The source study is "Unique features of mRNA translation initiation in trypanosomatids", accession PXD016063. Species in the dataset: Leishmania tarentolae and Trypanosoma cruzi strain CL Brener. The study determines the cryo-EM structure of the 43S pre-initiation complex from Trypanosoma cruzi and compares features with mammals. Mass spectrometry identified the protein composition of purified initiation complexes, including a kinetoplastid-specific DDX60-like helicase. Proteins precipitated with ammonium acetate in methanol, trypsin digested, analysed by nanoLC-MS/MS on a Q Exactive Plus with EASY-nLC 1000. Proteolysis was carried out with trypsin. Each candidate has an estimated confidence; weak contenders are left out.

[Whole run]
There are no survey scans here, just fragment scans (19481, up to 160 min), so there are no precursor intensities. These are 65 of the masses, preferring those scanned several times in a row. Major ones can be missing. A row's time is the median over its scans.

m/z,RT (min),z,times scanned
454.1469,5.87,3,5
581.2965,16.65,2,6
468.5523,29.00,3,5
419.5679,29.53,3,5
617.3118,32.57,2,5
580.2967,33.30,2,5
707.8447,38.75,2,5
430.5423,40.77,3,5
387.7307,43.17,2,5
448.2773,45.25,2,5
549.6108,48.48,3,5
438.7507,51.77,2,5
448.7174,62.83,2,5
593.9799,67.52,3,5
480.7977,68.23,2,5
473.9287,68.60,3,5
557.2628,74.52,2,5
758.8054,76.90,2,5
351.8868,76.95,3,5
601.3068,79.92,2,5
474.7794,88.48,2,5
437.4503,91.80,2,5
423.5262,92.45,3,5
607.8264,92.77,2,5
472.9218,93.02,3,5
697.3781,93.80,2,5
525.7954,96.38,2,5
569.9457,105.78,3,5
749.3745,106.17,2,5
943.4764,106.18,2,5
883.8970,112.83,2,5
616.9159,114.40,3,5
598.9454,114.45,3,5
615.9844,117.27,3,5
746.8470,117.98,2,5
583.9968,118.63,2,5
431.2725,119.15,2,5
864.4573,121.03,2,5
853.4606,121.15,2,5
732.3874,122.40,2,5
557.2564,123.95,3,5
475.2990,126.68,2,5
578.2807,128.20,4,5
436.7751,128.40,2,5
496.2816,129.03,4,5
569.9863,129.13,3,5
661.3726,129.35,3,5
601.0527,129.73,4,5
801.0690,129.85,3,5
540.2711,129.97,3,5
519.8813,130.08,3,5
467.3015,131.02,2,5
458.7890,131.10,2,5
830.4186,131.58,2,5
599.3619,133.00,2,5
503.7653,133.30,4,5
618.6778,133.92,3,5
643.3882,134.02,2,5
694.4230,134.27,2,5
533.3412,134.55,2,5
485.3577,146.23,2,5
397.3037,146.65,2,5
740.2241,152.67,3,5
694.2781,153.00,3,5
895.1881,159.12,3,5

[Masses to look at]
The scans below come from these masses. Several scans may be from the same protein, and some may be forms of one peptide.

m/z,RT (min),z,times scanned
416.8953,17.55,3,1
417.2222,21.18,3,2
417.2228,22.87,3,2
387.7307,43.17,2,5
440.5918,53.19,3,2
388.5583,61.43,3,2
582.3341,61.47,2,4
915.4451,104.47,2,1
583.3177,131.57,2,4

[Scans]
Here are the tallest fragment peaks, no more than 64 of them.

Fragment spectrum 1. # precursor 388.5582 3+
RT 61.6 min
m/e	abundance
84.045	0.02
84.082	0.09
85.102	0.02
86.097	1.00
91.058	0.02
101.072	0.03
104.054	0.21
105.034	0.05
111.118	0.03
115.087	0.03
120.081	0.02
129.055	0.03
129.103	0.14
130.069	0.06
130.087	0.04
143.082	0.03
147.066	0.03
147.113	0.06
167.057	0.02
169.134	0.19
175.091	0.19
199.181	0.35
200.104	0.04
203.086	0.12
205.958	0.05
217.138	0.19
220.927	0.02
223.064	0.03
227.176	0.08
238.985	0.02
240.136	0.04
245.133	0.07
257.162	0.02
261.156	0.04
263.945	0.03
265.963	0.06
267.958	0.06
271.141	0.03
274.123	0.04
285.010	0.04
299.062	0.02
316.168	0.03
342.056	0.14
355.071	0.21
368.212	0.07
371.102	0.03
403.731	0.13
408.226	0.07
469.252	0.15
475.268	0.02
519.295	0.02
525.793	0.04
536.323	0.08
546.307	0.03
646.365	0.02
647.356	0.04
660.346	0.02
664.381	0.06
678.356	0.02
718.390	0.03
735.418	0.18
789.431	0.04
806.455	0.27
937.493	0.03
Matches:
1. LLMAAQKFNK [99%]
Source protein: RNA-binding protein, putative (Tc00.1047053511727.270, Q4DY32, Trypanosoma cruzi)
Explained peaks:
* 84.045 = immonium Q-17
* 84.082 = immonium K-17
* 86.097 = immonium L/I
* 101.072 = immonium Q
* 104.054 = immonium M
* 115.087 = internal-AA-28
* 120.081 = immonium F
* 129.103 = y1-18
* 130.087 = y1-17
* 143.082 = internal-AA
* 147.113 = y1
* 175.091 = internal-MA-28
* 199.181 = a2
* 200.104 = internal-AQ
* 203.086 = internal-MA
* 217.138 = internal-LM-28
* 227.176 = b2
* 245.133 = internal-LM
* 257.162 = internal-QK
* 261.156 = y2
* 271.141 = internal-AAQ
* 274.123 = internal-MAA
* 316.168 = internal-LMA
* 368.212 = y6^2
* 403.731 = y7^2
* 408.226 = y3
* 469.252 = y8^2
* 475.268 = internal-AQKF
* 519.295 = y4-17
* 525.793 = y9^2
* 536.323 = y4
* 647.356 = y5-17
* 664.381 = y5
* 718.390 = y6-17
* 735.418 = y6
* 789.431 = y7-17
* 806.455 = y7
* 937.493 = y8

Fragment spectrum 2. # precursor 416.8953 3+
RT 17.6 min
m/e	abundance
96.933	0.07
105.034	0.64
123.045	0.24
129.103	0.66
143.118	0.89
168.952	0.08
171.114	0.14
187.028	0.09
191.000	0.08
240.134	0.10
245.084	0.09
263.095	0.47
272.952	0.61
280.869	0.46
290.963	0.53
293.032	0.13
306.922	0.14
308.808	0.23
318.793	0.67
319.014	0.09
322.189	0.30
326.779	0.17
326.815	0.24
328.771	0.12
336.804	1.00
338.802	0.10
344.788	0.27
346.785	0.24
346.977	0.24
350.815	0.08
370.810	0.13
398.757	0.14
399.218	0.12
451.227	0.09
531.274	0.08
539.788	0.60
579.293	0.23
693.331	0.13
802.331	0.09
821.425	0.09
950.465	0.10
Matches:
1. AVKEKNGAEFR [99%]
Source protein: RNA-binding protein, putative (Tc00.1047053511727.270, Q4DY32, Trypanosoma cruzi)
Explained peaks:
* 143.118 = a2
* 171.114 = b2
* 322.189 = y2
* 451.227 = y3
* 531.274 = y9-17^2
* 539.788 = y9^2
* 579.293 = y5
* 693.331 = y6
* 821.425 = y7
* 950.465 = y8

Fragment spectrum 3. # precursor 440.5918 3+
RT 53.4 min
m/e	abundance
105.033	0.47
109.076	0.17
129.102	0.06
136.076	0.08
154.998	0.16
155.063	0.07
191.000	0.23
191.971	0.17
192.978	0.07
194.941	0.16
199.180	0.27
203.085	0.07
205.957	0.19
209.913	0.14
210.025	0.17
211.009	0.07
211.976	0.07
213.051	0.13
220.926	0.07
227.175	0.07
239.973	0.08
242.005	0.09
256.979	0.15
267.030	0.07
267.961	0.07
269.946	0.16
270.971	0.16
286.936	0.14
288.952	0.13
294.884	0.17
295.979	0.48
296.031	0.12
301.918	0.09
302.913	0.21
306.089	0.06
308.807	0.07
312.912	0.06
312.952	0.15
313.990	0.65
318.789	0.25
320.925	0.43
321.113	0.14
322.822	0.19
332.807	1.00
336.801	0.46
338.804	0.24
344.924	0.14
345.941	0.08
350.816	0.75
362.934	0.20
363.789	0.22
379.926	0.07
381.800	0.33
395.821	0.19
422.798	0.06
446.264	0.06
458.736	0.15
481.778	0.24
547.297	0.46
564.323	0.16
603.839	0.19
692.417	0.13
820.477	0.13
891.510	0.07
Compared with scan 1, this peptide measures about 156.10 Da heavier. Recurring here: scan 1's b2. Shifted by that mass, divided by the ion's charge: scan 1's y3 to 564.323 (y4 here), y4 to 692.417 (y5 here), y5 to 820.477 (y6 here), y6 to 891.510 (y7 here), y6^2 to 446.264 (y7^2 here).
Matches:
1. LLMAAQKFNKR [90%]
Source protein: RNA-binding protein, putative (Tc00.1047053511727.270, Q4DY32, Trypanosoma cruzi)
Explained peaks:
* 199.180 = a2
* 227.175 = b2
* 446.264 = y7^2
* 481.778 = y8^2
* 547.297 = y9^2
* 564.323 = y4
* 603.839 = y10^2
* 692.417 = y5
* 820.477 = y6
* 891.510 = y7

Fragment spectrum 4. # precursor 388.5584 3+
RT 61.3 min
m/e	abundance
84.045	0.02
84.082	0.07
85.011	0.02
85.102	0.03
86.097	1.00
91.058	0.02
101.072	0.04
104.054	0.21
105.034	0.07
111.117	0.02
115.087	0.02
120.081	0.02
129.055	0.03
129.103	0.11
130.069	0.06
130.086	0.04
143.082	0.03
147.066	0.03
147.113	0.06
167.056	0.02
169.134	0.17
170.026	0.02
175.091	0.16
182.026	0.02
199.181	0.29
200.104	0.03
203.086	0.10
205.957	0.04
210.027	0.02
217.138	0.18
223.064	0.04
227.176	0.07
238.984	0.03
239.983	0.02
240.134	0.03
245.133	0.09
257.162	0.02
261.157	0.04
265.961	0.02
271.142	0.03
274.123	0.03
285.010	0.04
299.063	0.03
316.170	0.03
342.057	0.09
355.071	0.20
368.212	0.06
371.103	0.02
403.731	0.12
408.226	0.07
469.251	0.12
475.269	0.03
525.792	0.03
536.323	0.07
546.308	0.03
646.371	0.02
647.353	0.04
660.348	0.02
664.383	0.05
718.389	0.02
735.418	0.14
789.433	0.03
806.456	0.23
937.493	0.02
Same precursor as scan 1 and at about the same time. Shared peaks include scan 1's y5, y6, y6^2, y7, y7^2, y8, y8^2 and y9^2.
Matches:
1. LLMAAQKFNK [99%]
Source protein: RNA-binding protein, putative (Tc00.1047053511727.270, Q4DY32, Trypanosoma cruzi)
Explained peaks:
* 84.045 = immonium Q-17
* 84.082 = immonium K-17
* 86.097 = immonium L/I
* 101.072 = immonium Q
* 104.054 = immonium M
* 115.087 = internal-AA-28
* 120.081 = immonium F
* 129.103 = y1-18
* 130.086 = y1-17
* 143.082 = internal-AA
* 147.113 = y1
* 175.091 = internal-MA-28
* 199.181 = a2
* 200.104 = internal-AQ
* 203.086 = internal-MA
* 217.138 = internal-LM-28
* 227.176 = b2
* 245.133 = internal-LM
* 257.162 = internal-QK
* 261.157 = y2
* 271.142 = internal-AAQ
* 274.123 = internal-MAA
* 316.170 = internal-LMA
* 368.212 = y6^2
* 403.731 = y7^2
* 408.226 = y3
* 469.251 = y8^2
* 475.269 = internal-AQKF
* 525.792 = y9^2
* 536.323 = y4
* 647.353 = y5-17
* 664.383 = y5
* 718.389 = y6-17
* 735.418 = y6
* 789.433 = y7-17
* 806.456 = y7
* 937.493 = y8

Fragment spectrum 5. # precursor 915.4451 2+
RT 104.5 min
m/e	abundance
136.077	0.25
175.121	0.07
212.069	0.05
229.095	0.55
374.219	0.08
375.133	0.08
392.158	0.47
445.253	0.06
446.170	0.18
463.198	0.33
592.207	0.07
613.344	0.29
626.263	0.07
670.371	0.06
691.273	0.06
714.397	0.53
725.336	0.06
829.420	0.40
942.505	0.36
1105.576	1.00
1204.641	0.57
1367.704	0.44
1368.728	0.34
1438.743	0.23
Matches:
1. NNYAYVYLDTPAAAQR [99%]
Source protein: RNA-binding protein, putative (Tc00.1047053511727.270, Q4DY32, Trypanosoma cruzi)
Explained peaks:
* 136.077 = immonium Y
* 175.121 = y1
* 212.069 = b2-17
* 229.095 = b2
* 374.219 = y3
* 375.133 = b3-17
* 392.158 = b3
* 445.253 = y4
* 446.170 = b4-17
* 463.198 = b4
* 613.344 = y6
* 626.263 = b5
* 714.397 = y7
* 725.336 = b6
* 829.420 = y8
* 942.505 = y9
* 1105.576 = y10
* 1204.641 = y11
* 1367.704 = y12
* 1438.743 = y13

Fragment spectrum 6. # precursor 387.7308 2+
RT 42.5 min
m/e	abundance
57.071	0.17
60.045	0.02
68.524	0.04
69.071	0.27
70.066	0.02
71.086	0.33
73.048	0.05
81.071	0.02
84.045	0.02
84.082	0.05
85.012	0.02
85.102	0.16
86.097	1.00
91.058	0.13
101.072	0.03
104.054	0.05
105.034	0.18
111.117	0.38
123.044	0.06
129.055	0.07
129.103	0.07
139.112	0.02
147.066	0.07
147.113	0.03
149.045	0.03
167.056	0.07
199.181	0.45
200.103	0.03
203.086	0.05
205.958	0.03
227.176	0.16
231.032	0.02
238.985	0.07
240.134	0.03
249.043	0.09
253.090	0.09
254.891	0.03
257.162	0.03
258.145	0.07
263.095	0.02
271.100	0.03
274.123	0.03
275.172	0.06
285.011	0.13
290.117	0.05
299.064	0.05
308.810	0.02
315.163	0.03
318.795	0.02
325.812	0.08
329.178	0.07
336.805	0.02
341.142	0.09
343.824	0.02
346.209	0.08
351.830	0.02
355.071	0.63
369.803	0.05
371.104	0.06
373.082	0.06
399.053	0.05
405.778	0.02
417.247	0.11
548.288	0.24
Against scan 1, the neutral mass is about 389.21 Da lighter. Shared peaks include that scan's b2 and y1. Moved by the same mass: scan 1's y5 to 275.172 (y2 here), y6 to 346.209 (y3 here), y7 to 417.247 (y4 here), y8 to 548.288 (y5 here).
Matches:
1. LLMAAQK [98%]
Source protein: RNA-binding protein, putative (Tc00.1047053511727.270, Q4DY32, Trypanosoma cruzi)
Explained peaks:
* 84.045 = immonium Q-17
* 84.082 = immonium K-17
* 86.097 = immonium L/I
* 101.072 = immonium Q
* 104.054 = immonium M
* 129.103 = y1-18
* 147.113 = y1
* 199.181 = a2
* 227.176 = b2
* 257.162 = y2-18
* 258.145 = y2-17
* 274.123 = internal-MAA
* 275.172 = y2
* 346.209 = y3
* 417.247 = y4
* 548.288 = y5

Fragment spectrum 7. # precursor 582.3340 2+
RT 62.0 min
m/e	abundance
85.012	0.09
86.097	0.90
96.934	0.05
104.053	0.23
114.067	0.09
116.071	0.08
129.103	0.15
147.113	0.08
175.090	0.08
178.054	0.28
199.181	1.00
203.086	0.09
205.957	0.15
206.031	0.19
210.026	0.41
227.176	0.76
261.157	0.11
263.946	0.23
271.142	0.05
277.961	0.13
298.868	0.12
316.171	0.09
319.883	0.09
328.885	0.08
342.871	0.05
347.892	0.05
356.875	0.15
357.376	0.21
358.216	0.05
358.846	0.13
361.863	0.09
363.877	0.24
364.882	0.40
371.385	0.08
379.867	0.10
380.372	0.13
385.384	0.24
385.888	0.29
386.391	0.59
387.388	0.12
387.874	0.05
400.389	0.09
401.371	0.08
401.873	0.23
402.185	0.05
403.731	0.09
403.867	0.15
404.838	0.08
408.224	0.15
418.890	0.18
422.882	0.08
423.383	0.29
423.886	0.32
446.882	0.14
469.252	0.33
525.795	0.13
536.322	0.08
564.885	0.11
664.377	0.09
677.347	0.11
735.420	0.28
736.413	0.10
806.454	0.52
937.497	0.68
The same neutral mass as scan 4, in a different charge state. Shared peaks include that scan's y4, y5, y6, y7, y7^2, y8, y8^2 and y9^2.
Matches:
1. LLMAAQKFNK [99%]
Source protein: RNA-binding protein, putative (Tc00.1047053511727.270, Q4DY32, Trypanosoma cruzi)
Explained peaks:
* 86.097 = immonium L/I
* 104.053 = immonium M
* 129.103 = y1-18
* 147.113 = y1
* 175.090 = internal-MA-28
* 199.181 = a2
* 203.086 = internal-MA
* 227.176 = b2
* 261.157 = y2
* 271.142 = internal-AAQ
* 316.171 = internal-LMA
* 358.216 = b3
* 402.185 = internal-MAAQ
* 403.731 = y7^2
* 408.224 = y3
* 469.252 = y8^2
* 525.795 = y9^2
* 536.322 = y4
* 664.377 = y5
* 735.420 = y6
* 806.454 = y7
* 937.497 = y8

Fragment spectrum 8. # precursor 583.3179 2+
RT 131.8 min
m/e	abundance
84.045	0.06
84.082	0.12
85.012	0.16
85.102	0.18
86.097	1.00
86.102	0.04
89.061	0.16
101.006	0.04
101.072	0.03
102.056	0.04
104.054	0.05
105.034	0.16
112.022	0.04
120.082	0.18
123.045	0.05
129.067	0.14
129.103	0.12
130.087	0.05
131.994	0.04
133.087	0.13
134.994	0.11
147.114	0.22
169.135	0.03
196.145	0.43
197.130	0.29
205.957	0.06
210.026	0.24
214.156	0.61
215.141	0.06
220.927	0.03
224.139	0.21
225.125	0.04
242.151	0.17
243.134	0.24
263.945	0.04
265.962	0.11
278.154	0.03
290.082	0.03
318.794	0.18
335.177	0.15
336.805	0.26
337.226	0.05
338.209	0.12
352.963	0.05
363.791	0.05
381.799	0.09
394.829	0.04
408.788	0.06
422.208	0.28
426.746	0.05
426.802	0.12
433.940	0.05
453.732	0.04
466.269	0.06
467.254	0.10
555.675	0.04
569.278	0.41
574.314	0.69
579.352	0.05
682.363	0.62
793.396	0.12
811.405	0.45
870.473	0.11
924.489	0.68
Matches:
1. QILELFSGMK [99%]
Source protein: RNA-binding protein, putative (Tc00.1047053511727.270, Q4DY32, Trypanosoma cruzi)
Explained peaks:
* 84.045 = immonium E-18
* 84.082 = immonium K-17
* 86.097 = immonium L/I
* 101.072 = a1
* 102.056 = immonium E
* 104.054 = immonium M
* 120.082 = immonium F
* 129.103 = y1-18
* 130.087 = y1-17
* 147.114 = y1
* 214.156 = a2
* 215.141 = internal-LE-28
* 224.139 = b2-18
* 225.125 = b2-17
* 242.151 = b2
* 243.134 = internal-LE
* 278.154 = y2
* 335.177 = y3
* 337.226 = b3-18
* 338.209 = b3-17
* 422.208 = y4
* 466.269 = b4-18
* 467.254 = b4-17
* 569.278 = y5
* 574.314 = precursor-18^2
* 579.352 = b5-18
* 682.363 = y6
* 793.396 = y7-18
* 811.405 = y7
* 870.473 = b8-18
* 924.489 = y8

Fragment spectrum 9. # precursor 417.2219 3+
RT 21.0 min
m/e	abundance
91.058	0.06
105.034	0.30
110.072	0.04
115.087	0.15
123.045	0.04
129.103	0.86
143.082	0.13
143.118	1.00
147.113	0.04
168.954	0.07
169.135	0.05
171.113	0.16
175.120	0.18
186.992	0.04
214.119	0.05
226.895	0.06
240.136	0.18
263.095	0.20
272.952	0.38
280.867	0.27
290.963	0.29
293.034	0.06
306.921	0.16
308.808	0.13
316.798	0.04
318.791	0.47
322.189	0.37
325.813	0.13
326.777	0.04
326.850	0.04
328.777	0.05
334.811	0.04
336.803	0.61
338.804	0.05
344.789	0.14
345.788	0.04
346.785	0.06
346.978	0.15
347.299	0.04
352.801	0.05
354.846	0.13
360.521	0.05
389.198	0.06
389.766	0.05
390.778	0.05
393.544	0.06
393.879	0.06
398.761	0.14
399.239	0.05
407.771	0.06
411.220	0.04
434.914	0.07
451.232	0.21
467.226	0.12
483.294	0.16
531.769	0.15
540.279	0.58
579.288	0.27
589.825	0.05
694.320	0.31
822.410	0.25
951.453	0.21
Against scan 2, the neutral mass is about 0.98 Da heavier. Recurring here: that scan's b2, y2, y3 and y5. Moved by the same mass, divided by the ion's charge: scan 2's y6 to 694.320, y7 to 822.410, y8 to 951.453, y9^2 to 540.279.
Matches:
1. AVKEKN(+0.98)GAEFR [99%]
Source protein: RNA-binding protein, putative (Tc00.1047053511727.270, Q4DY32, Trypanosoma cruzi)
Explained peaks:
* 143.118 = a2
* 171.113 = b2
* 175.120 = y1
* 322.189 = y2
* 360.521 = y9^3
* 393.544 = y10^3
* 393.879 = y10^3+i
* 411.220 = precursor-18^3
* 451.232 = y3
* 467.226 = y8-18^2
* 531.769 = y9-17^2
* 540.279 = y9^2
* 579.288 = y5
* 694.320 = y6
* 822.410 = y7
* 951.453 = y8

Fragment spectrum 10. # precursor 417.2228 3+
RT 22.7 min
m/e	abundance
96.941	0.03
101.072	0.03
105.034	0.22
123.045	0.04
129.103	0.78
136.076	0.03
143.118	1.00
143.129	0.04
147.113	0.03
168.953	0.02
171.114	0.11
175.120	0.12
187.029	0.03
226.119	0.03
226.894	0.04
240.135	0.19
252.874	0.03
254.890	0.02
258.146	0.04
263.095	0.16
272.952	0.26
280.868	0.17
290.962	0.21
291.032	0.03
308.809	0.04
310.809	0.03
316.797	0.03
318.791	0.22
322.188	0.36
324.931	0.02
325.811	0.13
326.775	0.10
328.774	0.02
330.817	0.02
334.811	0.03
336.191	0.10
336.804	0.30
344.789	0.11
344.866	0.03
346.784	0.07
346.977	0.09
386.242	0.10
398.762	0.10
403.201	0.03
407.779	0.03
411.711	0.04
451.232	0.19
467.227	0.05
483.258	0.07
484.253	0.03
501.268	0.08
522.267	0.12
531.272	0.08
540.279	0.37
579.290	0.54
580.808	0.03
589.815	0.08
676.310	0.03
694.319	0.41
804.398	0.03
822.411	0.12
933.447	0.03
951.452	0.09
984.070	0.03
The same precursor as scan 9, but 2 min later. The peaks in common include that scan's y1, y2, y3, y5, y6, y7, y8 and y9^2.
Matches:
1. AVKEKN(+0.98)GAEFR [99%]
Source protein: RNA-binding protein, putative (Tc00.1047053511727.270, Q4DY32, Trypanosoma cruzi)
Explained peaks:
* 143.118 = a2
* 171.114 = b2
* 175.120 = y1
* 226.119 = y3^2
* 240.135 = internal-KE-18
* 258.146 = internal-KE
* 322.188 = y2
* 336.191 = b6^2
* 386.242 = internal-KEK
* 403.201 = y7-17^2
* 411.711 = y7^2
* 451.232 = y3
* 467.227 = y8-18^2
* 501.268 = internal-KEKN(+0.98)
* 522.267 = y4
* 531.272 = y9-18^2
* 540.279 = y9^2
* 579.290 = y5
* 580.808 = y10-18^2
* 589.815 = y10^2
* 676.310 = y6-18
* 694.319 = y6
* 804.398 = y7-18
* 822.411 = y7
* 933.447 = y8-18
* 951.452 = y8

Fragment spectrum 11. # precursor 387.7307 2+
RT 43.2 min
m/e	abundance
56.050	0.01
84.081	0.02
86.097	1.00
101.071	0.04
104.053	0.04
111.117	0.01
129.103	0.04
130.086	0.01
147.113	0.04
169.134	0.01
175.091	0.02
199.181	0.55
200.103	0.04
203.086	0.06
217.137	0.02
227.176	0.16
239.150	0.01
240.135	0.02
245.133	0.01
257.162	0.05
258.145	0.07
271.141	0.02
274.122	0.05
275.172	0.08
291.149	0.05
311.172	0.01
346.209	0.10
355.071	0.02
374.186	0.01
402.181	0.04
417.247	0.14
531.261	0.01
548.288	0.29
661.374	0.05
Same precursor as scan 6. The peaks in common include that scan's b2, y1, y2, y3, y4 and y5.
Matches:
1. LLMAAQK [99%]
Source protein: RNA-binding protein, putative (Tc00.1047053511727.270, Q4DY32, Trypanosoma cruzi)
Explained peaks:
* 84.081 = immonium K-17
* 86.097 = immonium L/I
* 101.071 = immonium Q
* 104.053 = immonium M
* 129.103 = y1-18
* 130.086 = y1-17
* 147.113 = y1
* 175.091 = internal-MA-28
* 199.181 = a2
* 200.103 = internal-AQ
* 203.086 = internal-MA
* 217.137 = internal-LM-28
* 227.176 = b2
* 245.133 = internal-LM
* 257.162 = y2-18
* 258.145 = y2-17
* 271.141 = internal-AAQ
* 274.122 = internal-MAA
* 275.172 = y2
* 346.209 = y3
* 402.181 = internal-MAAQ
* 417.247 = y4
* 531.261 = y5-17
* 548.288 = y5
* 661.374 = y6

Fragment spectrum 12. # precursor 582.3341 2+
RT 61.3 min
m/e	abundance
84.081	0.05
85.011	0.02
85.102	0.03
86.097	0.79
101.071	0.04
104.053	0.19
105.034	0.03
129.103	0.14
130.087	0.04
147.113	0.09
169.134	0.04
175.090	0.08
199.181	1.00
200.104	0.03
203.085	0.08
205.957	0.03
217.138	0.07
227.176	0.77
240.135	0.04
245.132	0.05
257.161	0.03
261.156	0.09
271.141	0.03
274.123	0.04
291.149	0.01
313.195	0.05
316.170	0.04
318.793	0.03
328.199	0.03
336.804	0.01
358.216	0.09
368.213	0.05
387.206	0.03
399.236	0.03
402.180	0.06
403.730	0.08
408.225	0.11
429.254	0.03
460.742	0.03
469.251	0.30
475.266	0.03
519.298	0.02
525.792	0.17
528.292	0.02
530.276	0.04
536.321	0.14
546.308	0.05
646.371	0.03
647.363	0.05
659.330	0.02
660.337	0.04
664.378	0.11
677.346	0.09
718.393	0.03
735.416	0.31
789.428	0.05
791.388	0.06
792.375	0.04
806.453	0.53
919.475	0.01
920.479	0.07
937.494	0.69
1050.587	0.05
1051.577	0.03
The same precursor as scan 7. Shared peaks include that scan's y4, y5, y6, y7, y7^2, y8, y8^2 and y9^2.
Matches:
1. LLMAAQKFNK [99%]
Source protein: RNA-binding protein, putative (Tc00.1047053511727.270, Q4DY32, Trypanosoma cruzi)
Explained peaks:
* 84.081 = immonium K-17
* 86.097 = immonium L/I
* 101.071 = immonium Q
* 104.053 = immonium M
* 129.103 = y1-18
* 130.087 = y1-17
* 147.113 = y1
* 175.090 = internal-MA-28
* 199.181 = a2
* 200.104 = internal-AQ
* 203.085 = internal-MA
* 217.138 = internal-LM-28
* 227.176 = b2
* 245.132 = internal-LM
* 257.161 = internal-QK
* 261.156 = y2
* 271.141 = internal-AAQ
* 274.123 = internal-MAA
* 316.170 = internal-LMA
* 328.199 = internal-AQK
* 358.216 = b3
* 368.213 = y6^2
* 387.206 = internal-LMAA
* 399.236 = internal-AAQK
* 402.180 = internal-MAAQ
* 403.730 = y7^2
* 408.225 = y3
* 429.254 = b4
* 460.742 = y8-17^2
* 469.251 = y8^2
* 475.266 = internal-AQKF
* 519.298 = y4-17
* 525.792 = y9^2
* 536.321 = y4
* 664.378 = y5
* 718.393 = y6-17
* 735.416 = y6
* 789.428 = y7-17
* 806.453 = y7
* 937.494 = y8
* 1050.587 = y9

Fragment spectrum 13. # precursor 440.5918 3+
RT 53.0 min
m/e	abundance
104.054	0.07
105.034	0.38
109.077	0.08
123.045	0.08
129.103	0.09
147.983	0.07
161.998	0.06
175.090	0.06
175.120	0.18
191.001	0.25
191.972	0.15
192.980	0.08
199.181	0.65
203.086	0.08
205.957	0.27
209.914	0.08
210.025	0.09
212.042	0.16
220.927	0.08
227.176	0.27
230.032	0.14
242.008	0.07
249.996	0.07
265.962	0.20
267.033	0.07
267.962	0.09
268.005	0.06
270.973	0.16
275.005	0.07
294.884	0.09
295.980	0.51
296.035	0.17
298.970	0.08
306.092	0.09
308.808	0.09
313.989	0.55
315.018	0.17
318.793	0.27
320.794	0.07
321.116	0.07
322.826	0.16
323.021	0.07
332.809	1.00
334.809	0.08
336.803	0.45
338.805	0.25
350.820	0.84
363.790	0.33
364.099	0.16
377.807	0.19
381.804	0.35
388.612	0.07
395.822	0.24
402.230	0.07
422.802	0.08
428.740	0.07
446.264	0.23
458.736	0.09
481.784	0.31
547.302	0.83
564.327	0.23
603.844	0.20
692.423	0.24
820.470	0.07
The same precursor as scan 3 and at about the same time. The peaks in common include scan 3's b2, y4, y5, y7^2, y8^2, y9^2 and y10^2.
Matches:
1. LLMAAQKFNKR [99%]
Source protein: RNA-binding protein, putative (Tc00.1047053511727.270, Q4DY32, Trypanosoma cruzi)
Explained peaks:
* 104.054 = immonium M
* 175.120 = y1
* 199.181 = a2
* 227.176 = b2
* 402.230 = y6-17^2
* 446.264 = y7^2
* 481.784 = y8^2
* 547.302 = y9^2
* 564.327 = y4
* 603.844 = y10^2
* 692.423 = y5

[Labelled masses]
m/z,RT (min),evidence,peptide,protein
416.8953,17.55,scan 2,AVKEKNGAEFR,"RNA-binding protein, putative (Q4DY32)"
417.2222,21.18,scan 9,AVKEKN(+0.98)GAEFR,"RNA-binding protein, putative (Q4DY32)"
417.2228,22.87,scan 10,AVKEKN(+0.98)GAEFR,"RNA-binding protein, putative (Q4DY32)"
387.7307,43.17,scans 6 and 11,LLMAAQK,"RNA-binding protein, putative (Q4DY32)"
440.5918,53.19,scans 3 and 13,LLMAAQKFNKR,"RNA-binding protein, putative (Q4DY32)"
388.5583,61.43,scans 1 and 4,LLMAAQKFNK,"RNA-binding protein, putative (Q4DY32)"
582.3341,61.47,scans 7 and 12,LLMAAQKFNK,"RNA-binding protein, putative (Q4DY32)"
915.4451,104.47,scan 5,NNYAYVYLDTPAAAQR,"RNA-binding protein, putative (Q4DY32)"
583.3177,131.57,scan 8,QILELFSGMK,"RNA-binding protein, putative (Q4DY32)"

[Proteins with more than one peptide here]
- Scans 1, 2, 3, 4, 5, 6, 7, 8, 9, 10, 11, 12 and 13: 6 peptides of RNA-binding protein, putative (Tc00.1047053511727.270, Q4DY32, Trypanosoma cruzi). These scans cover residues 173-182, 191-217 and 242-252 of its 257 residues.